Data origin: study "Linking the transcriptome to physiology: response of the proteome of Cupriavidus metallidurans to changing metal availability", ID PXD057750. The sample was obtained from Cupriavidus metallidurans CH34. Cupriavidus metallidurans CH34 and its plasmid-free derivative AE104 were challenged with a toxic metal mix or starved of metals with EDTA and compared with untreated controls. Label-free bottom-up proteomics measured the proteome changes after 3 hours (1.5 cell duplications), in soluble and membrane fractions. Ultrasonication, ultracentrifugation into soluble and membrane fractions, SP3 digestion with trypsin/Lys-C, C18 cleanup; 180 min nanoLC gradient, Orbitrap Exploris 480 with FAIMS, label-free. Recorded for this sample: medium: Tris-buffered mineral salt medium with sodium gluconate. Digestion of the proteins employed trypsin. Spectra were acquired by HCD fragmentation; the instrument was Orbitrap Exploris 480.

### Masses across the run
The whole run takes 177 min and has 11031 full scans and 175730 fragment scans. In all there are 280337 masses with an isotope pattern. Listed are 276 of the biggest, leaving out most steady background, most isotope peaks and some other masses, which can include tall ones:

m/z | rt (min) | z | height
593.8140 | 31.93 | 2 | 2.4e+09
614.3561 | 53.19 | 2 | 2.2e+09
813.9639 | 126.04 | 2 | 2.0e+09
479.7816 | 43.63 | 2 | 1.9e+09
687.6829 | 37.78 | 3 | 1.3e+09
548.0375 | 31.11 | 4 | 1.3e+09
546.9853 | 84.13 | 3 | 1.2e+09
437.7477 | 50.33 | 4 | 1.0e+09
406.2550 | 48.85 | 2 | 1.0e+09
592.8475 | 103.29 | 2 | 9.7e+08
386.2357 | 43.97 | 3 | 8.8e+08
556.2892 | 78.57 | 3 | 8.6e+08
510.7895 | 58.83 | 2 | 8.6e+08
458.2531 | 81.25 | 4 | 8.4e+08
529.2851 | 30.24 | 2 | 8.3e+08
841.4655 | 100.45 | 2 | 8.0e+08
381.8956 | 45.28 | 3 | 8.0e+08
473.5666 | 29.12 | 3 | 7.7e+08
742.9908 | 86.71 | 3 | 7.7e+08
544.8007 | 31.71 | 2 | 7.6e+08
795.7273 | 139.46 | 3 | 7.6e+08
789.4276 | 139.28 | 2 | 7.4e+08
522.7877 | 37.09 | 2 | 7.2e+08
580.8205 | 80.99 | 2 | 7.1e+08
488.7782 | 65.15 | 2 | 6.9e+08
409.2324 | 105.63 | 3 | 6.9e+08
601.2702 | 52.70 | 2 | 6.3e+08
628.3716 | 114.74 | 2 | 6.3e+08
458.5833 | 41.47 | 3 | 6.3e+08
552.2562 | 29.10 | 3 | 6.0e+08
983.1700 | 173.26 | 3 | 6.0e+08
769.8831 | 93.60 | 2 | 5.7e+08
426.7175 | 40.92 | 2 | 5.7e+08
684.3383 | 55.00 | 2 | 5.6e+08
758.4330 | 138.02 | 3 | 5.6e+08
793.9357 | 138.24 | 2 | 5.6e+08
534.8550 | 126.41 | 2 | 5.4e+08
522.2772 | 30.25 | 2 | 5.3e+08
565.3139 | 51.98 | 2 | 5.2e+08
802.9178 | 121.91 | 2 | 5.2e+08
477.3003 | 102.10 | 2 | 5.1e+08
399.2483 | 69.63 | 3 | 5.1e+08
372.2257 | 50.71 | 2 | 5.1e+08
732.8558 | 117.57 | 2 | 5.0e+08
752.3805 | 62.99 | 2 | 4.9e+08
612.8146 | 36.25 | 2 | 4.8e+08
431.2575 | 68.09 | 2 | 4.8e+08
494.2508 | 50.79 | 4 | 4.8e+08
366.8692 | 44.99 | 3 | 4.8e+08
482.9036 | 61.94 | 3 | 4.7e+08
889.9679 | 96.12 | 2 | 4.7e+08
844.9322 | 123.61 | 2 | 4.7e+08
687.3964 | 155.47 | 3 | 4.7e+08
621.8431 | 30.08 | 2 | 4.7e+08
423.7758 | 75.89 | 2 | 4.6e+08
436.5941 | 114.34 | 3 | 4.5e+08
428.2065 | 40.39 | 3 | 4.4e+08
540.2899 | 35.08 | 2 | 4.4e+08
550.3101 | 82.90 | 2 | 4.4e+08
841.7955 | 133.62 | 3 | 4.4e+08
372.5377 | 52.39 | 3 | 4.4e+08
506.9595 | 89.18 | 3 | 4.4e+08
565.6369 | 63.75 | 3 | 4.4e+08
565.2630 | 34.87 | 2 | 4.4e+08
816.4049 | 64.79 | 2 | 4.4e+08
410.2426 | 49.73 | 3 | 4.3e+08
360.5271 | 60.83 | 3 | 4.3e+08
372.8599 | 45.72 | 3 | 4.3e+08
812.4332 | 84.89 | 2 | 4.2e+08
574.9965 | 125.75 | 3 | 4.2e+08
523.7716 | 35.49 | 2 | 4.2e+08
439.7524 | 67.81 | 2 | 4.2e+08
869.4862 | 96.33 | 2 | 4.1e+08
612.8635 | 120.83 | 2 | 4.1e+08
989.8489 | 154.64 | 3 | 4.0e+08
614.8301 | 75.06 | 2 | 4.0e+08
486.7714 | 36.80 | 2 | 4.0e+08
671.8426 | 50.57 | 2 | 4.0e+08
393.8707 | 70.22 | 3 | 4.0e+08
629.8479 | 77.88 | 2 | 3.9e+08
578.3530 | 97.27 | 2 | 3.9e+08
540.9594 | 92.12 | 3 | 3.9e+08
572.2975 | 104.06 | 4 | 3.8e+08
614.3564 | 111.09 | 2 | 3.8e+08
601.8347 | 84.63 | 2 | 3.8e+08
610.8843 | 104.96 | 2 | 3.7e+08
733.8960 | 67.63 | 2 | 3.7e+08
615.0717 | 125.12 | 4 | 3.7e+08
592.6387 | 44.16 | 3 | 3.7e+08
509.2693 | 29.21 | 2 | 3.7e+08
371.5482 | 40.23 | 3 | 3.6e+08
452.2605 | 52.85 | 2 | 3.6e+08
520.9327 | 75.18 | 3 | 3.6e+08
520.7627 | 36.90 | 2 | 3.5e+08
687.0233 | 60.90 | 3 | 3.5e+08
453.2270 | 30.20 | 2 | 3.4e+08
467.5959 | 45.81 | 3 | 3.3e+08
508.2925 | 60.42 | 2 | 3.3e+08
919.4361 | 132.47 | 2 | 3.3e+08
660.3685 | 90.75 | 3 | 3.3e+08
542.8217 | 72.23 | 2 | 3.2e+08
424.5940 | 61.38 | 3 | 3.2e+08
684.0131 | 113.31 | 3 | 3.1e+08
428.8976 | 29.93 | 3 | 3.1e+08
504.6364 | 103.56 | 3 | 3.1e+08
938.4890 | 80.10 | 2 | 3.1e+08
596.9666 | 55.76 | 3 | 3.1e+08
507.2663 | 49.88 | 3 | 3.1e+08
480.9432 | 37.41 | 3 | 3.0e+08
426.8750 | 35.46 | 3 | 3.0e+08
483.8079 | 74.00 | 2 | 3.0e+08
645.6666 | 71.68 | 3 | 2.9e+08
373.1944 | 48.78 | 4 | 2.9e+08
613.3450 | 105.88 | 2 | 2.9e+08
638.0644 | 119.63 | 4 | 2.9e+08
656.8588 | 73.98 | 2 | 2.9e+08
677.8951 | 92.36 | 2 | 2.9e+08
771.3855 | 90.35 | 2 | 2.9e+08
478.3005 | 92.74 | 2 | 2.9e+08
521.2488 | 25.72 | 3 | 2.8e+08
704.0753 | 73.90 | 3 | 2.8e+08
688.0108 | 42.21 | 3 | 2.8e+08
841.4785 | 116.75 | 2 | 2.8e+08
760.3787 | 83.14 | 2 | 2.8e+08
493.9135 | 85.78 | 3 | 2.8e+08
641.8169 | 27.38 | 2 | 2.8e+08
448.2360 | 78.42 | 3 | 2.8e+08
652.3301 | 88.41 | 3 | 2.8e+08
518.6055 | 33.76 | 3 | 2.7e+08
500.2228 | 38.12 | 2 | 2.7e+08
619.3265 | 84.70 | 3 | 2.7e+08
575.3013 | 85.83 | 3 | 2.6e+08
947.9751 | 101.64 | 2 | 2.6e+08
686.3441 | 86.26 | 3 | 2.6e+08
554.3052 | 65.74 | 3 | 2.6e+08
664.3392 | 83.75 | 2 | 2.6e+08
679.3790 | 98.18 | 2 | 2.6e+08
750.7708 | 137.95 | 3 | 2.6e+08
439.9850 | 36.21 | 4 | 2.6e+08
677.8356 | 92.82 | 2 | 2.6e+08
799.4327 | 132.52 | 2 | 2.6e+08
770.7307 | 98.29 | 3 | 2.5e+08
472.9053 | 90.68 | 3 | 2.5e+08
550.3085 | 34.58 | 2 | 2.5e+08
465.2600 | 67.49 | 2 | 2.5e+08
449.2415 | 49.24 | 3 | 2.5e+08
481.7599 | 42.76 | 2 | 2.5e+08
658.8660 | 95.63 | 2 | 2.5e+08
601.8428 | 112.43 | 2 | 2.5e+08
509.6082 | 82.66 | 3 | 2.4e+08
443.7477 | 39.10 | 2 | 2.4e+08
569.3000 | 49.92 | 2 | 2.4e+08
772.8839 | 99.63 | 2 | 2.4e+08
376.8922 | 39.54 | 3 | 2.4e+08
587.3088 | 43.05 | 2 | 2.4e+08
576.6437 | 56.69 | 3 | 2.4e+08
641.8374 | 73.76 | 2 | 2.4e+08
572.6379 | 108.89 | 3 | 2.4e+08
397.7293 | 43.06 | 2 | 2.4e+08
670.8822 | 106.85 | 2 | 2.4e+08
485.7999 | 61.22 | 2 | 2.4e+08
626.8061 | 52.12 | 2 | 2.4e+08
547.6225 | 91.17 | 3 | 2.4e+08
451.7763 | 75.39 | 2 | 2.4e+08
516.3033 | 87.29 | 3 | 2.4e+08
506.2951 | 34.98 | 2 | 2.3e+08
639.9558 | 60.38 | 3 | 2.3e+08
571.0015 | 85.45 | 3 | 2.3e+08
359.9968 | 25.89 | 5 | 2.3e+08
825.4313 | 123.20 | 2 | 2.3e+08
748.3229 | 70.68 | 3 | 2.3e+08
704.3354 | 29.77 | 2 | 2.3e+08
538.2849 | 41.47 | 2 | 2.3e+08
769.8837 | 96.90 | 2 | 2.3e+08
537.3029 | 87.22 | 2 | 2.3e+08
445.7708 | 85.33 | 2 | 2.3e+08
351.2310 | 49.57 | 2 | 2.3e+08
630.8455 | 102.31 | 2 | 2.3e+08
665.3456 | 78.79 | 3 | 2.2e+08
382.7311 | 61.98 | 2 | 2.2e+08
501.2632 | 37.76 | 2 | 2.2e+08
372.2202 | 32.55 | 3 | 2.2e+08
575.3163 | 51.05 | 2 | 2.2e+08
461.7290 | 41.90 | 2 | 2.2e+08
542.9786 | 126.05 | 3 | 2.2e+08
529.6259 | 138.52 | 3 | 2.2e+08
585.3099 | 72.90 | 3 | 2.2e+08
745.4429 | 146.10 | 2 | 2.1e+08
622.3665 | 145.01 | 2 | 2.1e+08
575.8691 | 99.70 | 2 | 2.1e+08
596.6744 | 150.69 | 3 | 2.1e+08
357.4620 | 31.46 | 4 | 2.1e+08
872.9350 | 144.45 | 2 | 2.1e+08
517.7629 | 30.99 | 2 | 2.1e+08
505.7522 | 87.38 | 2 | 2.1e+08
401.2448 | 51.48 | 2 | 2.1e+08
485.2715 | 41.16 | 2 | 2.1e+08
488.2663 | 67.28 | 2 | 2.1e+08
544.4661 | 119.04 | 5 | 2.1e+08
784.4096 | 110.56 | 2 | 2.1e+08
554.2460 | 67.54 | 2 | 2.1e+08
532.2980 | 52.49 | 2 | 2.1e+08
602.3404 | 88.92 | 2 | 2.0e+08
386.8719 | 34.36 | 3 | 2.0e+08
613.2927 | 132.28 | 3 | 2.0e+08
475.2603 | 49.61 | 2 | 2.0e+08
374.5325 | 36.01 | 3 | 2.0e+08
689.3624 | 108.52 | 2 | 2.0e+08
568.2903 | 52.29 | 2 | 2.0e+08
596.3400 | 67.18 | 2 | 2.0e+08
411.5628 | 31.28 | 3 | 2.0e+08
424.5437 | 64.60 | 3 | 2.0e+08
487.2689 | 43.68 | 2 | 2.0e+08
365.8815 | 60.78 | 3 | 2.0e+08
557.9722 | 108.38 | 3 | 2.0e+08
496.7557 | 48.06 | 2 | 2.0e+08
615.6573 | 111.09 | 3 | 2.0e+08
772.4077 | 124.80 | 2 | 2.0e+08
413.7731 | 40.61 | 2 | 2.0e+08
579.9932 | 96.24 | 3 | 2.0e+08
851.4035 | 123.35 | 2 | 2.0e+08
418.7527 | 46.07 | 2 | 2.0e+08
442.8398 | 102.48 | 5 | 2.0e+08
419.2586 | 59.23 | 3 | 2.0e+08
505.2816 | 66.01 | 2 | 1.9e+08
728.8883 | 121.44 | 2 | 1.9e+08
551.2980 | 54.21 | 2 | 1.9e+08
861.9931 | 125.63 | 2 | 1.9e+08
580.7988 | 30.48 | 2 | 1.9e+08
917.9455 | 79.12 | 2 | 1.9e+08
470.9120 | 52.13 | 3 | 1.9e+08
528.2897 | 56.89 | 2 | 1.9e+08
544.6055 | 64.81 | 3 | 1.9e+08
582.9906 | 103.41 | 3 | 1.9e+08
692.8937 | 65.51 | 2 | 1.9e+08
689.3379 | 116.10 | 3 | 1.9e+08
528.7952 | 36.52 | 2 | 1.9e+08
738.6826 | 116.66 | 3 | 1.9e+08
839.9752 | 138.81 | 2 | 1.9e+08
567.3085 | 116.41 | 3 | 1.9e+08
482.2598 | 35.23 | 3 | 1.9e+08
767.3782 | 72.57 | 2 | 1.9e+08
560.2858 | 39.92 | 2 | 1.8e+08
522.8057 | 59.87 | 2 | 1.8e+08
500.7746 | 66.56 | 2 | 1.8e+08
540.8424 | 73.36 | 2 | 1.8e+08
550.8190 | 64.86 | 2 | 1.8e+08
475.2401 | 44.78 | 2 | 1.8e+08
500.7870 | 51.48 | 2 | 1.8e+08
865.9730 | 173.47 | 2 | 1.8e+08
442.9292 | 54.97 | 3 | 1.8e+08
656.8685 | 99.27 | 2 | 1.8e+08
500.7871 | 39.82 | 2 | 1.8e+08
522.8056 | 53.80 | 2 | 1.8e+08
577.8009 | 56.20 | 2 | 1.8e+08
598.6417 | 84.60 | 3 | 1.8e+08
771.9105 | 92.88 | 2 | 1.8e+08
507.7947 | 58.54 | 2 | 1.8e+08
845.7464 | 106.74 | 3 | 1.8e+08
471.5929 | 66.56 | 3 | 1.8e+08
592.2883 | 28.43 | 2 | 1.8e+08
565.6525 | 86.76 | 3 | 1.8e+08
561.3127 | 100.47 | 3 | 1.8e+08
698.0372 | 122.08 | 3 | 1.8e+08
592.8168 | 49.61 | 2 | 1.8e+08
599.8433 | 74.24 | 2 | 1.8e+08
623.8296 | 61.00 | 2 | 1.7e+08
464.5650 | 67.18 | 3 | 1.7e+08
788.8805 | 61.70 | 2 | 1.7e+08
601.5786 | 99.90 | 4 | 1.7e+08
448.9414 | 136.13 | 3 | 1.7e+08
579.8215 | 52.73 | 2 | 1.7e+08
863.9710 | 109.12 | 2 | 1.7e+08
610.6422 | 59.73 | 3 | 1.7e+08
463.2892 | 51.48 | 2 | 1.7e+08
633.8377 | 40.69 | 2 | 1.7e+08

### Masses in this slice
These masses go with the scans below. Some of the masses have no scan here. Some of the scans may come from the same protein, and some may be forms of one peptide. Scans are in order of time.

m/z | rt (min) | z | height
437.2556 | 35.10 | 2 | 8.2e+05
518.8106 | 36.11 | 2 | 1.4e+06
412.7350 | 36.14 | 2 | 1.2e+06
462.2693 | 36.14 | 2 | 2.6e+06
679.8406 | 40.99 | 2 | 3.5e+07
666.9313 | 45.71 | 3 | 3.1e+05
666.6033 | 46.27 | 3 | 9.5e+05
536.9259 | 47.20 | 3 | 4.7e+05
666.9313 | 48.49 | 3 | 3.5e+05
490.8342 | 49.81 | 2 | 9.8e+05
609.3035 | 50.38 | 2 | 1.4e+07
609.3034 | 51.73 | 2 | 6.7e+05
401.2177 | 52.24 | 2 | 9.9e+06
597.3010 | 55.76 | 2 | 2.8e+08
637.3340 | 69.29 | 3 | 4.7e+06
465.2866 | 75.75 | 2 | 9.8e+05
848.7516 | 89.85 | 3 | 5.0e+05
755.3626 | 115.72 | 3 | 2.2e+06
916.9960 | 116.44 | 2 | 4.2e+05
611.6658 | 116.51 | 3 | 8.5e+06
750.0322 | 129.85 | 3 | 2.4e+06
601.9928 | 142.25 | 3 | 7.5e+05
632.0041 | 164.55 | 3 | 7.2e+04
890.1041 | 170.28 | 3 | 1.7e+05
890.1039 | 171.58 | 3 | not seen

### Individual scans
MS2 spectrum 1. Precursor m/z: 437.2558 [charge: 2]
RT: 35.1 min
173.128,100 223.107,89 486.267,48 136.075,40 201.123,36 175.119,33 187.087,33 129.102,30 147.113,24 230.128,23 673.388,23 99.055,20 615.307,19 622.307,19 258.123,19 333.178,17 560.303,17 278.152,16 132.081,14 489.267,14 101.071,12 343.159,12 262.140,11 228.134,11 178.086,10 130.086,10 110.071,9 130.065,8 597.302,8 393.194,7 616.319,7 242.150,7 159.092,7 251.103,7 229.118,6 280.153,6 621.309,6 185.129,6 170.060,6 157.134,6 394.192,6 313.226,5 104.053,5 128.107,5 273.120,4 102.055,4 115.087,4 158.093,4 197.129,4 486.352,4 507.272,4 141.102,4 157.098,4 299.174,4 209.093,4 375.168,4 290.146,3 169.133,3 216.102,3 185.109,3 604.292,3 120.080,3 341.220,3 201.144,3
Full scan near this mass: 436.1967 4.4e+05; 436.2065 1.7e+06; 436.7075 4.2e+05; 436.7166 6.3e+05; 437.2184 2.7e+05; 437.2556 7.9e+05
Match: TVLAGVADK
Certainty: 99%
Protein: Acetyl-CoA acetyltransferase / thiolase (atoB, Q1LM94)
Assigned peaks: {"147.113": "y(1) +K", "262.140": "y(2) +D", "333.178": "y(3) +A", "489.267": "y(5) +GV", "560.303": "y(6) +A", "673.388": "y(7) +L", "201.123": "b(2) +TV", "129.102": "y(1)-18", "130.086": "y(1)-17", "173.128": "a(2)", "228.134": "internal AGV", "242.150": "internal LAG", "341.220": "internal VLAG", "343.159": "internal GVAD"}

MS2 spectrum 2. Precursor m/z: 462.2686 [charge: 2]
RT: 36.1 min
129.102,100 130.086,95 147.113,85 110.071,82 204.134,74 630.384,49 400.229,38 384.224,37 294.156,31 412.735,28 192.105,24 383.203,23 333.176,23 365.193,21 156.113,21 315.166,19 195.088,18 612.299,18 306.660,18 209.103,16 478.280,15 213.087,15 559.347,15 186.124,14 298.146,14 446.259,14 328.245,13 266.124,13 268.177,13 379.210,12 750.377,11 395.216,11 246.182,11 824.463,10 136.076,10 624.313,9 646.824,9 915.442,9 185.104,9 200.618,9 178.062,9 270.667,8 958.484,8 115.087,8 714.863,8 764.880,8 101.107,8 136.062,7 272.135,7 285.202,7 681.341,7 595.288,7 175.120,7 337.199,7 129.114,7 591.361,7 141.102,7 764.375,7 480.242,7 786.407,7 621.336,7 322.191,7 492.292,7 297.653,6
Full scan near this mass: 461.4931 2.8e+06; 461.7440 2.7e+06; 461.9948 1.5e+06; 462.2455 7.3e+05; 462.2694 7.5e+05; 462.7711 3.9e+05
Match: VGHALIEGK
Certainty: 99%
Protein: Acetyl-CoA acetyltransferase / thiolase (atoB, Q1LM94)
Assigned peaks: {"147.113": "y(1) +K", "204.134": "y(2) +G", "333.176": "y(3) +E", "446.259": "y(4) +I", "559.347": "y(5) +L", "630.384": "y(6) +A", "384.224": "y(7)^2 +H", "824.463": "y(8) +G", "412.735": "y(8)^2", "294.156": "b(3) +VGH", "365.193": "b(4) +A", "478.280": "b(5) +L", "591.361": "b(6) +I", "130.086": "y(1)-17", "186.124": "y(2)-18", "315.166": "y(3)-18", "129.102": "a(2)", "337.199": "a(4)", "195.088": "internal GH", "209.103": "internal HA", "266.124": "internal GHA", "379.210": "internal GHAL", "101.107": "imm K", "110.071": "imm H"}

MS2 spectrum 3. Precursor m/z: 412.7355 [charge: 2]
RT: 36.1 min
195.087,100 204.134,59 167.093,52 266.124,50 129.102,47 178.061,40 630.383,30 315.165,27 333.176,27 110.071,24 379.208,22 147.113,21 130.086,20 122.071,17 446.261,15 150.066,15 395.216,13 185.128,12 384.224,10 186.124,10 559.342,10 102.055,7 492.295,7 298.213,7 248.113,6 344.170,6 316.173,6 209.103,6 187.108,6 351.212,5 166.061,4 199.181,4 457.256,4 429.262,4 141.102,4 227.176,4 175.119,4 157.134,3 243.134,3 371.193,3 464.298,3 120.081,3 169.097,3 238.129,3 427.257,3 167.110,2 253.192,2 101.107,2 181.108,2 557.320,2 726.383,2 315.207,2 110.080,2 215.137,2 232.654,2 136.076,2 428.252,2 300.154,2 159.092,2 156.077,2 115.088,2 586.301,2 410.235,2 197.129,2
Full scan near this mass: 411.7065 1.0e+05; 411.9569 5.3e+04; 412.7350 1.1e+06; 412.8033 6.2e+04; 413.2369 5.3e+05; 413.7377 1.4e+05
Relative to scan 2, this peptide measures about 99.07 Da lighter. The two peak together, so the shorter may have broken off the longer in the ion source. Shared peaks include scan 2's y(1), y(2), y(3), y(4), y(5), y(6) and y(7)^2. Moved by the same mass: scan 2's b(3) to 195.087 (b(2) here), b(4) to 266.124 (b(3) here), b(5) to 379.208 (b(4) here), b(6) to 492.295 (b(5) here).
Match: GHALIEGK
Certainty: 99%
Protein: Acetyl-CoA acetyltransferase / thiolase (atoB, Q1LM94)
Assigned peaks: {"147.113": "y(1) +K", "204.134": "y(2) +G", "333.176": "y(3) +E", "446.261": "y(4) +I", "559.342": "y(5) +L", "630.383": "y(6) +A", "384.224": "y(7)^2 +H", "195.087": "b(2) +GH", "266.124": "b(3) +A", "379.208": "b(4) +L", "492.295": "b(5) +I", "129.102": "y(1)-18", "130.086": "y(1)-17", "186.124": "y(2)-18", "187.108": "y(2)-17", "315.165": "y(3)-18", "428.252": "y(4)-18", "248.113": "b(3)-18", "167.093": "a(2)", "238.129": "a(3)", "351.212": "a(4)", "464.298": "a(5)", "157.134": "internal AL-28", "181.108": "internal HA-28", "185.128": "internal AL", "199.181": "internal LI-28", "209.103": "internal HA", "215.137": "internal IE-28", "227.176": "internal LI", "243.134": "internal IE", "298.213": "internal ALI", "300.154": "internal IEG", "427.257": "internal ALIE", "101.107": "imm K", "102.055": "imm E", "110.071": "imm H"}

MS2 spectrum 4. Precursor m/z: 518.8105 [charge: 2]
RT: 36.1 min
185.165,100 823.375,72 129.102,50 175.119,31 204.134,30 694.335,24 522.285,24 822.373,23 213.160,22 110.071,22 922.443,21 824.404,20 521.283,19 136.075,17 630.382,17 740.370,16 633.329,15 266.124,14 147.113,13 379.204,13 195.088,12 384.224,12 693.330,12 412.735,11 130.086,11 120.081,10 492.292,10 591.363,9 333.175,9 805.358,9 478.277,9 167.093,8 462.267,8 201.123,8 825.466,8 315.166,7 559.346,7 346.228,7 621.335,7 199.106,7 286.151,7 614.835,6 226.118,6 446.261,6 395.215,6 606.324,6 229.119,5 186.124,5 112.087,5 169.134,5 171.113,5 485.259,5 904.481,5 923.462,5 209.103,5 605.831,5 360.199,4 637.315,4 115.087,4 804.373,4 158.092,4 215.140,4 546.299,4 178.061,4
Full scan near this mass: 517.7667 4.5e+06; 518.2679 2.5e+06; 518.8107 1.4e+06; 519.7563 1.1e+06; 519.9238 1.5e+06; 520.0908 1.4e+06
Against scan 2, this peptide measures about 113.08 Da heavier. The peaks in common include scan 2's y(1), y(2), y(3), y(4), y(5), y(6), y(7)^2 and y(8)^2. Moved by the same mass: scan 2's b(4) to 478.277 (b(5) here), b(5) to 591.363 (b(6) here).
Match: LVGHALIEGK
Certainty: 99%
Protein: Acetyl-CoA acetyltransferase / thiolase (atoB, Q1LM94)
Assigned peaks: {"147.113": "y(1) +K", "204.134": "y(2) +G", "333.175": "y(3) +E", "446.261": "y(4) +I", "559.346": "y(5) +L", "630.382": "y(6) +A", "384.224": "y(7)^2 +H", "412.735": "y(8)^2 +G", "462.267": "y(9)^2 +V", "213.160": "b(2) +LV", "478.277": "b(5) +GHA", "591.363": "b(6) +L", "129.102": "y(1)-18", "130.086": "y(1)-17", "186.124": "y(2)-18", "315.166": "y(3)-18", "185.165": "a(2)", "266.124": "internal GHA", "110.071": "imm H"}

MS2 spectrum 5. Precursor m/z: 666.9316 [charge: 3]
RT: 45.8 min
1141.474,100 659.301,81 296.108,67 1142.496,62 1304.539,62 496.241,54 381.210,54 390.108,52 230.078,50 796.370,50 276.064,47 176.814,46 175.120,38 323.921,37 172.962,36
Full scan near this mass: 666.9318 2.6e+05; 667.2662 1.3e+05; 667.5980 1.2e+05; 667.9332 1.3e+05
Match: AANDC[Carbamidomethyl]YYTEDHYN[Deamidated]SFK
Certainty: 90%
Protein: Guanyl-specific exported ribonuclease (Rmet_2986, Q1LJ17)
Assigned peaks: {"381.210": "y(3) +SFK", "496.241": "y(4) +N[Deamidated]", "659.301": "y(5) +Y", "796.370": "y(6) +H", "1141.474": "y(9) +TED", "1304.539": "y(10) +Y", "230.078": "internal ND", "276.064": "internal DC[Carbamidomethyl]", "390.108": "internal NDC[Carbamidomethyl]"}

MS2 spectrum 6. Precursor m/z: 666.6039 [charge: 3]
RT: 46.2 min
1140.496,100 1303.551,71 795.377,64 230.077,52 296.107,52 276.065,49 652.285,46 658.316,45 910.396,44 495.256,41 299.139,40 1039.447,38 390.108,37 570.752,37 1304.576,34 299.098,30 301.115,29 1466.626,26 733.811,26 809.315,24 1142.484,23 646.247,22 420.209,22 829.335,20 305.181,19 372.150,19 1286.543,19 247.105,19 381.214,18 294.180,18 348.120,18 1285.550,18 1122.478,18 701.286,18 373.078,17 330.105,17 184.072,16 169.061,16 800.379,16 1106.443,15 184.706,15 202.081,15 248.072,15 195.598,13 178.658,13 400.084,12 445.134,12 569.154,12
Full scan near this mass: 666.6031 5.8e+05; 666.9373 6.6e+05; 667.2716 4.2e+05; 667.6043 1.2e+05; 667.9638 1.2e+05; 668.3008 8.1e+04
Compared with scan 5, this peptide measures about 0.98 Da lighter. The peaks in common include scan 5's y(3). Shifted by that mass: that scan's y(4) to 495.256, y(5) to 658.316, y(6) to 795.377, y(9) to 1140.496, y(10) to 1303.551.
Match: AANDC[Carbamidomethyl]YYTEDHYNSFK
Certainty: 99%
Protein: Guanyl-specific exported ribonuclease (Rmet_2986, Q1LJ17)
Assigned peaks: {"294.180": "y(2) +FK", "381.214": "y(3) +S", "495.256": "y(4) +N", "658.316": "y(5) +Y", "795.377": "y(6) +H", "910.396": "y(7) +D", "1039.447": "y(8) +E", "1140.496": "y(9) +T", "570.752": "y(9)^2", "1303.551": "y(10) +Y", "652.285": "y(10)^2", "1466.626": "y(11) +Y", "733.811": "y(11)^2", "372.150": "b(4)", "809.315": "b(13)^2", "1122.478": "y(9)-18", "1285.550": "y(10)-18", "1286.543": "y(10)-17", "184.072": "internal NS-18", "202.081": "internal NS", "230.077": "internal ND", "248.072": "internal DC[Carbamidomethyl]-28", "276.065": "internal DC[Carbamidomethyl]", "301.115": "internal AND", "390.108": "internal NDC[Carbamidomethyl]"}

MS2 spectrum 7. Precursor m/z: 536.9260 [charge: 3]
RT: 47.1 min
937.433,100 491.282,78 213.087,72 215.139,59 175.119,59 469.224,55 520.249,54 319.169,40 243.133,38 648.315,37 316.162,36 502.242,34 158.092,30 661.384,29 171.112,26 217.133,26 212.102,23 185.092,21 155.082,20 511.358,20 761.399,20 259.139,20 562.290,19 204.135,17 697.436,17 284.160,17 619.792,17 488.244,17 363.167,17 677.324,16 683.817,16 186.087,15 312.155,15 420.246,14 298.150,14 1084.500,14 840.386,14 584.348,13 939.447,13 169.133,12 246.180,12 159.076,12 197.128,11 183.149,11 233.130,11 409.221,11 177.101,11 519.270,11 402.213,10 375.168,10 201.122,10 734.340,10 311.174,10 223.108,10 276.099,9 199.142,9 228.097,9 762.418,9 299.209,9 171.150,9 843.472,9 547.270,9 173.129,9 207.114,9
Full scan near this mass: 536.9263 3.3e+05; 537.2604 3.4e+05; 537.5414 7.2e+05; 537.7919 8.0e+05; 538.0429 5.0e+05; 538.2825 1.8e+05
Match: IEAGGPFPYDKDGSR
Certainty: 99%
Protein: Guanyl-specific exported ribonuclease (Rmet_2986, Q1LJ17)
Assigned peaks: {"175.119": "y(1) +R", "319.169": "y(3) +GS", "562.290": "y(5) +KD", "677.324": "y(6) +D", "840.386": "y(7) +Y", "937.433": "y(8) +P", "469.224": "y(8)^2", "1084.500": "y(9) +F", "619.792": "y(11)^2 +GP", "648.315": "y(12)^2 +G", "683.817": "y(13)^2 +A", "243.133": "b(2) +IE", "158.092": "y(1)-17", "215.139": "a(2)", "186.087": "internal AGG", "212.102": "internal GGP"}

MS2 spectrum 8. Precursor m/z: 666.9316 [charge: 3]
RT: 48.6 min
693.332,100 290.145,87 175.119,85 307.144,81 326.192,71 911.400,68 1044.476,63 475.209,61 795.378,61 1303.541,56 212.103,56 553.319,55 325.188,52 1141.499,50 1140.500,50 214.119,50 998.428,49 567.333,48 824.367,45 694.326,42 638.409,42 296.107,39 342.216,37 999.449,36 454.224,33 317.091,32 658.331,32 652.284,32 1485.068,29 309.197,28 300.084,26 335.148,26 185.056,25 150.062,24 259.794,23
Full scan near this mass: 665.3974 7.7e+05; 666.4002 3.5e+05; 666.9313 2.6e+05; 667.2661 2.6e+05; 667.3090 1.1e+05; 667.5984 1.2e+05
Compared with scan 6, the neutral mass is about 0.98 Da heavier. Shared peaks include that scan's y(5), y(6), y(9), y(10) and y(10)^2.
Match: AAN[Deamidated]DC[Carbamidomethyl]YYTEDHYNSFK
Certainty: 70%
Could also be: anything else, probability 30%
Protein: Guanyl-specific exported ribonuclease (Rmet_2986, Q1LJ17), if the peptide is right
Assigned peaks: {"658.331": "y(5)", "795.378": "y(6) +H", "1140.500": "y(9) +TED", "1303.541": "y(10) +Y", "652.284": "y(10)^2", "1141.499": "y(9)+i"}

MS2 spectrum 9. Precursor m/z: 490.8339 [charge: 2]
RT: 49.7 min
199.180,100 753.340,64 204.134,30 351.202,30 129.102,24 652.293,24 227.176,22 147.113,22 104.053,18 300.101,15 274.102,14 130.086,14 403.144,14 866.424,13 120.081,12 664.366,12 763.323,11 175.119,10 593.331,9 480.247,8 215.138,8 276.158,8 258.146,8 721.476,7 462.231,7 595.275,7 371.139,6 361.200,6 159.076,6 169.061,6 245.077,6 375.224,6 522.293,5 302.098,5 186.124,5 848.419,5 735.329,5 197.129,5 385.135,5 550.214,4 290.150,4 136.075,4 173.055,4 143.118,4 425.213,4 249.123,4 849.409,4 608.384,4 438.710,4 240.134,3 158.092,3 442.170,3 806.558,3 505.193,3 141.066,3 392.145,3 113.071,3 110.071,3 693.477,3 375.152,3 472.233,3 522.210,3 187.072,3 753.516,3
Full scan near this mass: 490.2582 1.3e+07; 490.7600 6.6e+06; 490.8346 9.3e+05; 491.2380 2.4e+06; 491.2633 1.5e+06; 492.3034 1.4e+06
Match: unidentified

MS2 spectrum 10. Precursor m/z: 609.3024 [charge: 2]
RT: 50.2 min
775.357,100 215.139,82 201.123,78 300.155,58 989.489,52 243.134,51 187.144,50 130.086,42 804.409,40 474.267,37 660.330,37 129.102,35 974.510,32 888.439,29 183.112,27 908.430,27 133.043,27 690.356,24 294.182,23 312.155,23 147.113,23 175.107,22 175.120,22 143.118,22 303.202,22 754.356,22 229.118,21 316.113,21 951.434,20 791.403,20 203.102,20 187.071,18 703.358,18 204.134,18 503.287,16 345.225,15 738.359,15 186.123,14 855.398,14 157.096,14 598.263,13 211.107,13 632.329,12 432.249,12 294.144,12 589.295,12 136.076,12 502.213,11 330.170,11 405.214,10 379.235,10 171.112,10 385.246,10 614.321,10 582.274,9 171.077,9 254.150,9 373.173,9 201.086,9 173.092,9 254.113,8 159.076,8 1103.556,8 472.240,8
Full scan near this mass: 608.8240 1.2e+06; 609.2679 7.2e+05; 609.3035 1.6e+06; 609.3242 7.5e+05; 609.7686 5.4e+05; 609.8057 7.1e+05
Match: EVTIDADEGIR
Certainty: 99%
Protein: Acetyl-CoA acetyltransferase / thiolase (atoB, Q1LM94)
Assigned peaks: {"175.120": "y(1) +R", "345.225": "y(3) +GI", "474.267": "y(4) +E", "589.295": "y(5) +D", "660.330": "y(6) +A", "775.357": "y(7) +D", "888.439": "y(8) +I", "989.489": "y(9) +T", "229.118": "b(2) +EV", "330.170": "b(3) +T", "211.107": "b(2)-18", "312.155": "b(3)-18", "201.123": "a(2)", "316.113": "internal ADE"}
Another precursor seems to contribute: IEGITAEAEVGK, 2+, precursor 608.82. Ions: y(1) 147.113, y(2) 204.134, b(2) 243.134, b(3) 300.155, y(3) 303.202, y(4) 432.249, y(6) 632.329, y(7) 703.358, y(8) 804.409, y(10) 974.510, y(11) 1103.556

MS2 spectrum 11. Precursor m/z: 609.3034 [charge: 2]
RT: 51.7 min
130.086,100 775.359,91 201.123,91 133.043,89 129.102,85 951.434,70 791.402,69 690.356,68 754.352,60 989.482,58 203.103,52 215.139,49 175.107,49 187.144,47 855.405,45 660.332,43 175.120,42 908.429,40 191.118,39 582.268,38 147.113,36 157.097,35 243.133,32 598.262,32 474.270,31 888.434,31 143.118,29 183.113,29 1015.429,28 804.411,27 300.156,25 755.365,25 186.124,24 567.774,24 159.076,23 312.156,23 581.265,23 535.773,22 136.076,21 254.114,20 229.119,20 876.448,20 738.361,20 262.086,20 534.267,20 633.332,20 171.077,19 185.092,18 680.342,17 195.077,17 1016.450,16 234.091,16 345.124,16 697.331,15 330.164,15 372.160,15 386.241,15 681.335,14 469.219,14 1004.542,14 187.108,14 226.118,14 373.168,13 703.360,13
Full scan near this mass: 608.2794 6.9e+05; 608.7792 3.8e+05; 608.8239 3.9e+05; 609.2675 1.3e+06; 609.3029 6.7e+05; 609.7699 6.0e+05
The same precursor as scan 10, but 2 min later. The peaks in common include scan 10's b(2), b(3), y(1), y(4), y(6), y(7), y(8) and y(9).
Match: EVTIDADEGIR
Certainty: 99%
Protein: Acetyl-CoA acetyltransferase / thiolase (atoB, Q1LM94)
Assigned peaks: {"175.120": "y(1) +R", "474.270": "y(4) +EGI", "660.332": "y(6) +AD", "775.359": "y(7) +D", "888.434": "y(8) +I", "989.482": "y(9) +T", "229.119": "b(2) +EV", "330.164": "b(3) +T", "535.773": "y(10)-18^2", "312.156": "b(3)-18", "201.123": "a(2)", "300.156": "internal IDA"}
Another precursor seems to contribute: TTC[Carbamidomethyl]TGVEM[Oxidation]FR, 2+, precursor 609.27. Ions: b(2) 203.103, y(4) 598.262, y(5) 697.331, y(6) 754.352, y(7) 855.405, y(8) 1015.429

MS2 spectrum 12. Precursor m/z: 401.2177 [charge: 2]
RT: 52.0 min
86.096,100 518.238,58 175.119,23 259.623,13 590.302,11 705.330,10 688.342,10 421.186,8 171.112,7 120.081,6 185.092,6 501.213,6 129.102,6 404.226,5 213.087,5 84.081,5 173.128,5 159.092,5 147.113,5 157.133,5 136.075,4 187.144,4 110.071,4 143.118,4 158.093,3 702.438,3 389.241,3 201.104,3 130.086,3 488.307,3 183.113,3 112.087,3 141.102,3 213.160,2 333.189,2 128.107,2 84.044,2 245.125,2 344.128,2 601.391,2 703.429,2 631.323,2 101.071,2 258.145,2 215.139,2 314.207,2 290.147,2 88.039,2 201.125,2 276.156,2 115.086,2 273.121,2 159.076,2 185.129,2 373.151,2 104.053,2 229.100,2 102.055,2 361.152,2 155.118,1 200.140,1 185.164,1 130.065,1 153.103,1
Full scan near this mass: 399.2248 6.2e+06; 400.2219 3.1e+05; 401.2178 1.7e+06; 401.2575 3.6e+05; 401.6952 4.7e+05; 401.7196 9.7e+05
Match: LGIPMDR
Certainty: 99%
Protein: Acetyl-CoA acetyltransferase / thiolase (atoB, Q1LM94)
Assigned peaks: {"175.119": "y(1) +R", "290.147": "y(2) +D", "421.186": "y(3) +M", "518.238": "y(4) +P", "259.623": "y(4)^2", "631.323": "y(5) +I", "688.342": "y(6) +G", "171.112": "b(2) +LG", "158.093": "y(1)-17", "273.121": "y(2)-17", "501.213": "y(4)-17", "153.103": "b(2)-18", "143.118": "a(2)", "201.104": "internal PM-28", "229.100": "internal PM", "344.128": "internal PMD", "86.096": "imm L/I", "88.039": "imm D", "104.053": "imm M", "112.087": "imm R-17"}

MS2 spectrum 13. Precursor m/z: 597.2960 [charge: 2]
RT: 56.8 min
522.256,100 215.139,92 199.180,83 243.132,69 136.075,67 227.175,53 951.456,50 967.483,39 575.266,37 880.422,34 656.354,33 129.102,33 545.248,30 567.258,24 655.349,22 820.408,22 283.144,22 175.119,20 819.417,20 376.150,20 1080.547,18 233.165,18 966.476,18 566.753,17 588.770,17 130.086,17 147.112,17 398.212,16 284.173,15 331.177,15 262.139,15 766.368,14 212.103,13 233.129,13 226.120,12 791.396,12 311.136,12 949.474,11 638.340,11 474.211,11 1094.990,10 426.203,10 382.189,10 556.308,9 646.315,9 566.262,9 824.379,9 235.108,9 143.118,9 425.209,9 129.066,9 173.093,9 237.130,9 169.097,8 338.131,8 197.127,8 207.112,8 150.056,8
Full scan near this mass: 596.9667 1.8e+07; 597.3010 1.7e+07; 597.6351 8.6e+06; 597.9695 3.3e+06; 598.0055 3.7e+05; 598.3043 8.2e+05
Against scan 7, this peptide measures about 415.18 Da lighter. Recurring here: that scan's b(2). Moved by the same mass: that scan's y(5) to 147.112 (y(1) here), y(6) to 262.139 (y(2) here), y(7) to 425.209 (y(3) here), y(8) to 522.256 (y(4) here).
Match: IEAGGPFPYDK
Certainty: 99%
Protein: Guanyl-specific exported ribonuclease (Rmet_2986, Q1LJ17)
Assigned peaks: {"147.112": "y(1) +K", "262.139": "y(2) +D", "425.209": "y(3) +Y", "522.256": "y(4) +P", "766.368": "y(6) +PF", "880.422": "y(8) +GG", "951.456": "y(9) +A", "243.132": "b(2) +IE", "129.102": "y(1)-18", "130.086": "y(1)-17", "215.139": "a(2)", "212.103": "internal GGP", "376.150": "internal PYD", "136.075": "imm Y"}

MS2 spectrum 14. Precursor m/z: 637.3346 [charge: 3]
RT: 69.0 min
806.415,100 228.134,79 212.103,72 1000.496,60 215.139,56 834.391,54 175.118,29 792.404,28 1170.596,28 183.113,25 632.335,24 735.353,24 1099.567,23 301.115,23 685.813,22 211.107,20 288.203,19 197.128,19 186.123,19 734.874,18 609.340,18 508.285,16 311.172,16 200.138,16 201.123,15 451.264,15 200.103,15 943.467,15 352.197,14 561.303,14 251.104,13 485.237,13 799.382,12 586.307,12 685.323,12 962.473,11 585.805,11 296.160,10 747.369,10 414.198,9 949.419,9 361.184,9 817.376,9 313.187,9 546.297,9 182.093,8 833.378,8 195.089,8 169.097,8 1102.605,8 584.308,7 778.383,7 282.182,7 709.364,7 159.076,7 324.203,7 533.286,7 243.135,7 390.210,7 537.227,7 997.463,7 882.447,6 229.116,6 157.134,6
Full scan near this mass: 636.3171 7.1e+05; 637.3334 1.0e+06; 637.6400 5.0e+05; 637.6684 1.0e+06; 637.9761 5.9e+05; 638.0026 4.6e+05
Match: LNVN[Deamidated]GGAIAVGHPYGVSGAR
Certainty: 98%
Protein: Acetyl-CoA acetyltransferase / thiolase (atoB, Q1LM94)
Assigned peaks: {"175.118": "y(1) +R", "390.210": "y(4) +SGA", "546.297": "y(6) +GV", "709.364": "y(7) +Y", "806.415": "y(8) +P", "943.467": "y(9) +H", "1000.496": "y(10) +G", "1099.567": "y(11) +V", "1170.596": "y(12) +A", "585.805": "y(12)^2", "734.874": "y(16)^2", "792.404": "y(17)^2 +N[Deamidated]", "228.134": "b(2) +LN", "211.107": "b(2)-17", "200.138": "a(2)", "301.115": "internal N[Deamidated]GGA", "313.187": "internal GAIA", "586.307": "y(12)^2+i"}

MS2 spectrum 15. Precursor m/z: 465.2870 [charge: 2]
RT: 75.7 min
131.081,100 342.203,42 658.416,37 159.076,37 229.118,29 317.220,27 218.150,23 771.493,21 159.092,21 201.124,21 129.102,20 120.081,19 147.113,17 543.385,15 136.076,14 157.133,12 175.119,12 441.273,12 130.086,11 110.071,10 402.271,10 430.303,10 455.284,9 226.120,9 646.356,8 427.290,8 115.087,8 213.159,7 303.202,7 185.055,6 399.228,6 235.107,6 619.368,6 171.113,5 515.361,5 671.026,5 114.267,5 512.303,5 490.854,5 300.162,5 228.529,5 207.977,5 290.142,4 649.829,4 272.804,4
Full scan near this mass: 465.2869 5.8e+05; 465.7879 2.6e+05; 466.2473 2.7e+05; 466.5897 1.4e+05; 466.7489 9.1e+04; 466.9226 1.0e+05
Match: SAIDLIVAK
Certainty: 99%
Protein: Transcriptional regulator, TetR/AcrR family (Rmet_4265, Q1LFE5)
Assigned peaks: {"147.113": "y(1) +K", "218.150": "y(2) +A", "317.220": "y(3) +V", "430.303": "y(4) +I", "543.385": "y(5) +L", "658.416": "y(6) +D", "771.493": "y(7) +I", "159.076": "b(2) +SA", "129.102": "y(1)-18", "130.086": "y(1)-17", "201.124": "y(2)-17", "131.081": "a(2)", "171.113": "internal VA", "213.159": "internal IV", "229.118": "internal ID", "342.203": "internal IDL", "441.273": "internal DLIV", "455.284": "internal IDLI"}

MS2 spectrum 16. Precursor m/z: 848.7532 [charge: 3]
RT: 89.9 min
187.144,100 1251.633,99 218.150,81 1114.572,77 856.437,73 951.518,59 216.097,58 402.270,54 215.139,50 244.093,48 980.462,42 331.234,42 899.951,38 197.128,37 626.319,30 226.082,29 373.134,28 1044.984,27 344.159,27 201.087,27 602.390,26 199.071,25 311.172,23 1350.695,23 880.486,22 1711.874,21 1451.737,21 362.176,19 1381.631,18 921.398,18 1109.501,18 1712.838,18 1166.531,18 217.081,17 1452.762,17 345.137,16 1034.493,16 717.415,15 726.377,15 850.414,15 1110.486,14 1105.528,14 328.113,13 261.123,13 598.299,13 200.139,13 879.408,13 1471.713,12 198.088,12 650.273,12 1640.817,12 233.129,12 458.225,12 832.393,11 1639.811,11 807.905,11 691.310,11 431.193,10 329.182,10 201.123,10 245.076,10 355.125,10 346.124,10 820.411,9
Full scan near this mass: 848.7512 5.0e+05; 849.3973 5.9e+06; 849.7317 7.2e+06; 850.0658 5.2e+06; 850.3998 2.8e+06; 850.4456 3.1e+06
Match: no peptide assigned

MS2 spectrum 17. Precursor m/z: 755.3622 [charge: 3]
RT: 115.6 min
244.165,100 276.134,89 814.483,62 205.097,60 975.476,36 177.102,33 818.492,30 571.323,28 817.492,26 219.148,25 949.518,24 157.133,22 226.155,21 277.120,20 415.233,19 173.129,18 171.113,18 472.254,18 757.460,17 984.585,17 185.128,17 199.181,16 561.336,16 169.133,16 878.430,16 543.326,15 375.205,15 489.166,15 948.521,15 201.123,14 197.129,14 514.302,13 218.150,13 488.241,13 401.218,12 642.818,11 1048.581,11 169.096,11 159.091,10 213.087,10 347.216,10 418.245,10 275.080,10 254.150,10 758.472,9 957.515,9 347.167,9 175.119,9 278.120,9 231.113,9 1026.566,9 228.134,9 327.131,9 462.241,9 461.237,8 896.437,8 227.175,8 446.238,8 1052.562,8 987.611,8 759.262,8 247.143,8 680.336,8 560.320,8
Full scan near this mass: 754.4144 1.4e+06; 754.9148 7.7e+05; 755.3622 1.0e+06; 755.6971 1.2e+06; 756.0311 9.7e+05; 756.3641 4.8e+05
Match: GFAVAGC[Carbamidomethyl]EPDEM[Oxidation]GIGPVFAVPK
Certainty: 90%
Protein: Acetyl-CoA acetyltransferase / thiolase (atoB, Q1LM94)
Assigned peaks: {"244.165": "y(2) +PK", "561.336": "y(5) +FAV", "757.460": "y(7) +PV", "814.483": "y(8) +G", "984.585": "y(10) +GI", "205.097": "b(2) +GF", "276.134": "b(3) +A", "375.205": "b(4) +V", "446.238": "b(5) +A", "226.155": "y(2)-18", "177.102": "a(2)", "418.245": "a(5)", "228.134": "internal VAG", "254.150": "internal GPV", "401.218": "internal GPVF", "415.233": "internal PVFA", "489.166": "internal PDEM[Oxidation]", "514.302": "internal PVFAV"}

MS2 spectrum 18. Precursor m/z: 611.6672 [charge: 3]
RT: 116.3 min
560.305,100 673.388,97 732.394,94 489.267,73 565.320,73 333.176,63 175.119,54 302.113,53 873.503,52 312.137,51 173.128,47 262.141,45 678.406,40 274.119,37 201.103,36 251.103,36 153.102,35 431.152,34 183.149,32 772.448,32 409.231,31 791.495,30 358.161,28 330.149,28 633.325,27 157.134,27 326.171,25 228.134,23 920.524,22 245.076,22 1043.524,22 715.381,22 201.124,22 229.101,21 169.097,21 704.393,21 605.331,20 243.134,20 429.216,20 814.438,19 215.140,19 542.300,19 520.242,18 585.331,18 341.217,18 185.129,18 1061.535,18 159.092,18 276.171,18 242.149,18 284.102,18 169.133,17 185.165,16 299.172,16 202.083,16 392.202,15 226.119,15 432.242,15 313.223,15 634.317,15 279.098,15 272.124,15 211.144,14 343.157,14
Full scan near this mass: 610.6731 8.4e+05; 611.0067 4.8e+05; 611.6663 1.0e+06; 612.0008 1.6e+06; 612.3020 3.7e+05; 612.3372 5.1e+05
Relative to scan 1, this peptide measures about 959.48 Da heavier. The peaks in common include scan 1's y(2), y(3), y(5), y(6) and y(7).
Match: FKDEIVPMTVLAGVADK
Certainty: 99%
Protein: Acetyl-CoA acetyltransferase / thiolase (atoB, Q1LM94)
Assigned peaks: {"262.141": "y(2) +DK", "333.176": "y(3) +A", "432.242": "y(4) +V", "489.267": "y(5) +G", "560.305": "y(6) +A", "673.388": "y(7) +L", "873.503": "y(9) +TV", "276.171": "b(2) +FK", "520.242": "b(4) +DE", "633.325": "b(5) +I", "732.394": "b(6) +V", "1061.535": "b(9) +PMT", "1043.524": "b(9)-18", "605.331": "a(5)", "228.134": "internal AGV", "242.149": "internal LAG", "299.172": "internal AGVA", "312.137": "internal PMT-18", "330.149": "internal PMT", "341.217": "internal VLAG", "358.161": "internal DEI", "429.216": "internal VPMT", "542.300": "internal PMTVL"}

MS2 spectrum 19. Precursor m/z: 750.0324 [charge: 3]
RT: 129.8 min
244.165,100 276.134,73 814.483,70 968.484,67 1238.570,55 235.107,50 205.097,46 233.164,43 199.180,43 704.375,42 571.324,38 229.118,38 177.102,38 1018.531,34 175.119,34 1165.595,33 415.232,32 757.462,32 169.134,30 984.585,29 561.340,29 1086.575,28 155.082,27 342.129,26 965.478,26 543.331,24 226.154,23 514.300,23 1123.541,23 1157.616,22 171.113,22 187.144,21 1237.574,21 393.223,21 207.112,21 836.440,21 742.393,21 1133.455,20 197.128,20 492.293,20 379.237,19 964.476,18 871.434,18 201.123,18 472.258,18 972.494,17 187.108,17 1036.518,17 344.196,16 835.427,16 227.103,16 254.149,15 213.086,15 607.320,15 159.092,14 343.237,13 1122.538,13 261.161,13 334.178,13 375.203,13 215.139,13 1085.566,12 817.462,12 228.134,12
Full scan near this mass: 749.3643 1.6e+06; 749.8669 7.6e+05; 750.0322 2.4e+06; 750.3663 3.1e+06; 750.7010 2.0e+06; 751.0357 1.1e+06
Compared with scan 17, this peptide measures about 15.99 Da lighter. Recurring here: scan 17's b(2), b(3), b(4), y(2), y(5), y(7), y(8) and y(10).
Match: GFAVAGC[Carbamidomethyl]EPDEMGIGPVFAVPK
Certainty: 90%
Protein: Acetyl-CoA acetyltransferase / thiolase (atoB, Q1LM94)
Assigned peaks: {"244.165": "y(2) +PK", "343.237": "y(3) +V", "561.340": "y(5) +FA", "757.462": "y(7) +PV", "379.237": "y(7)^2", "814.483": "y(8) +G", "984.585": "y(10) +GI", "205.097": "b(2) +GF", "276.134": "b(3) +A", "375.203": "b(4) +V", "1133.455": "b(11)", "226.154": "y(2)-18", "177.102": "a(2)", "228.134": "internal VAG", "254.149": "internal GPV", "342.129": "internal EPD", "344.196": "internal PVF", "415.232": "internal PVFA", "514.300": "internal PVFAV"}

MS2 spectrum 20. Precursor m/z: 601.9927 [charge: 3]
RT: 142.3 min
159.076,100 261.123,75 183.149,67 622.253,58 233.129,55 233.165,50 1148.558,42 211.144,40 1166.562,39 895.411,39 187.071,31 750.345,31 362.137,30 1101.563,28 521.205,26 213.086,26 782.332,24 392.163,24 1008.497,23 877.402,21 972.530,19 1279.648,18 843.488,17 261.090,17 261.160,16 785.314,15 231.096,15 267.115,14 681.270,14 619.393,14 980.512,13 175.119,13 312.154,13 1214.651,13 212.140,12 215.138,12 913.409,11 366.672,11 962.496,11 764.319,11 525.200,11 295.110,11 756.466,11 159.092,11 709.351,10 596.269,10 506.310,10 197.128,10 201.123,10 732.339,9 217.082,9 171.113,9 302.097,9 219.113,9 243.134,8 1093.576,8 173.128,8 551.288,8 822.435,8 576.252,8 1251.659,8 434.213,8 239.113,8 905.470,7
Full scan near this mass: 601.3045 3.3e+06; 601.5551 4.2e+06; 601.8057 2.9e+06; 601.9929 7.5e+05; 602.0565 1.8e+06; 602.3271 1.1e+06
Match: FLESLLEESHLAFLR
Certainty: 90%
Protein: Transcriptional regulator, TetR/AcrR family (Rmet_4265, Q1LFE5)
Assigned peaks: {"175.119": "y(1) +R", "506.310": "y(4) +AFL", "619.393": "y(5) +L", "843.488": "y(7) +SH", "972.530": "y(8) +E", "1101.563": "y(9) +E", "551.288": "y(9)^2", "1214.651": "y(10) +L", "261.160": "b(2) +FL", "233.165": "a(2)"}

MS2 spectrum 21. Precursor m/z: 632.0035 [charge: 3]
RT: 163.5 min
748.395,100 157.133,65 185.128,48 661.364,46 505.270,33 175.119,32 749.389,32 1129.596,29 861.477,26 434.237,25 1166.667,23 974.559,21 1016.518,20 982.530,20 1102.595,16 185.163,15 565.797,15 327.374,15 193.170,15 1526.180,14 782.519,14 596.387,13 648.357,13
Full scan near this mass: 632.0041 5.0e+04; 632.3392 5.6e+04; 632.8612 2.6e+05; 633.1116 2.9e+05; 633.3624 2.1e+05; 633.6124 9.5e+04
Match: unknown

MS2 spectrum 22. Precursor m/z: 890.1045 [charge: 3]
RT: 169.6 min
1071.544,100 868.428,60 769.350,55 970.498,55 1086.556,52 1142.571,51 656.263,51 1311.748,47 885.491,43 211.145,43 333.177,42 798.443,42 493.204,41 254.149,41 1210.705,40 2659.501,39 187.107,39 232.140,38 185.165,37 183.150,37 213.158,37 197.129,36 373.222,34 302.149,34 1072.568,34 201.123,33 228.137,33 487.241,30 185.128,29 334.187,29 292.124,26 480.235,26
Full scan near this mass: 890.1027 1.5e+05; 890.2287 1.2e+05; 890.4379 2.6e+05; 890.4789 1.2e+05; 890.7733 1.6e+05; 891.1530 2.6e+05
Match: VDDIGLWELNEAFAVQVLYC[Carbamidomethyl]ADK
Certainty: 60%
Could also be: anything else, probability 40%
Protein: Acetyl-CoA acetyltransferase / thiolase (atoB, Q1LM94), if the peptide is right
Assigned peaks: {"333.177": "y(3) +ADK", "493.204": "y(4) +C[Carbamidomethyl]", "656.263": "y(5) +Y", "769.350": "y(6) +L", "868.428": "y(7) +V", "187.107": "a(2)"}

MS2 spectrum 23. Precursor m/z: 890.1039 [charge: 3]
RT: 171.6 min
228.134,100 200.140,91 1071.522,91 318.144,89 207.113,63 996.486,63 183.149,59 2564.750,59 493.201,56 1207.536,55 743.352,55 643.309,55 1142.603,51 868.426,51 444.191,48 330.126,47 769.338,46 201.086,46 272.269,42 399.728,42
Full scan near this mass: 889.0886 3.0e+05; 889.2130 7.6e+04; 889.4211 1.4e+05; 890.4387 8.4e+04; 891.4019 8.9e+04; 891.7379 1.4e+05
Match: VDDIGLWELNEAFAVQVLYC[Carbamidomethyl]ADK
Certainty: 60%
Could also be: anything else, probability 40%
Protein: Acetyl-CoA acetyltransferase / thiolase (atoB, Q1LM94), if the peptide is right
Assigned peaks: {"493.201": "y(4)", "868.426": "y(7) +VLY", "996.486": "y(8) +Q", "330.126": "b(3) +VDD"}

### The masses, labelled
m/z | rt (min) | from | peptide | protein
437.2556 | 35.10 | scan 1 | TVLAGVADK | atoB
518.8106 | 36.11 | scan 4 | LVGHALIEGK | atoB
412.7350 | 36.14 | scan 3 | GHALIEGK | atoB
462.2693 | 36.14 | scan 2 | VGHALIEGK | atoB
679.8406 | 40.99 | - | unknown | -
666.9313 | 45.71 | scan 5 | AANDC[Carbamidomethyl]YYTEDHYN[Deamidated]SFK | Guanyl-specific exported ribonuclease (Q1LJ17)
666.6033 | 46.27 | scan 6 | AANDC[Carbamidomethyl]YYTEDHYNSFK | Guanyl-specific exported ribonuclease (Q1LJ17)
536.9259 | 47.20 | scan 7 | IEAGGPFPYDKDGSR | Guanyl-specific exported ribonuclease (Q1LJ17)
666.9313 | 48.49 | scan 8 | AAN[Deamidated]DC[Carbamidomethyl]YYTEDHYNSFK (uncertain) | Guanyl-specific exported ribonuclease (Q1LJ17), if the peptide is right
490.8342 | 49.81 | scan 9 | unknown | -
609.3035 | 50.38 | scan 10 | EVTIDADEGIR | atoB
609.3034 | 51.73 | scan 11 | EVTIDADEGIR | atoB
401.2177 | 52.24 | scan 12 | LGIPMDR | atoB
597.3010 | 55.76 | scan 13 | IEAGGPFPYDK | Guanyl-specific exported ribonuclease (Q1LJ17)
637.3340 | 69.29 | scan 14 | LNVN[Deamidated]GGAIAVGHPYGVSGAR | atoB
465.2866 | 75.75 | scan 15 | SAIDLIVAK | Transcriptional regulator, TetR/AcrR family (Q1LFE5)
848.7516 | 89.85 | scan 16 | unknown | -
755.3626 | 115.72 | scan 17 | GFAVAGC[Carbamidomethyl]EPDEM[Oxidation]GIGPVFAVPK | atoB
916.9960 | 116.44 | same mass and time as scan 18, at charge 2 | FKDEIVPMTVLAGVADK | atoB
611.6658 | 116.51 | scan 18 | FKDEIVPMTVLAGVADK | atoB
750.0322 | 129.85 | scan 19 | GFAVAGC[Carbamidomethyl]EPDEMGIGPVFAVPK | atoB
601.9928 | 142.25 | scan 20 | FLESLLEESHLAFLR | Transcriptional regulator, TetR/AcrR family (Q1LFE5)
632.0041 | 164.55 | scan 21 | unknown | -
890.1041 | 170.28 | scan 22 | VDDIGLWELNEAFAVQVLYC[Carbamidomethyl]ADK (uncertain) | atoB, if the peptide is right
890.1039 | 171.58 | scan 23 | VDDIGLWELNEAFAVQVLYC[Carbamidomethyl]ADK (uncertain) | atoB, if the peptide is right

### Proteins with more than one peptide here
- Scans 1, 2, 3, 4, 10, 11, 12, 14, 17, 18 and 19: 9 peptides of Acetyl-CoA acetyltransferase / thiolase (atoB, Q1LM94). These scans cover residues 186-202, 211-221, 277-298 and 330-366 of its 392 residues. Scans 22 and 23 may belong here too.
- Scans 5, 6, 7 and 13: 3 peptides of Guanyl-specific exported ribonuclease (Rmet_2986, Q1LJ17). These scans cover residues 72-86 and 128-143 of its 147 residues. Scan 8 may belong here too.
- Scans 15 and 20: 2 peptides of Transcriptional regulator, TetR/AcrR family (Rmet_4265, Q1LFE5). These scans cover residues 118-132 and 215-223 of its 228 residues.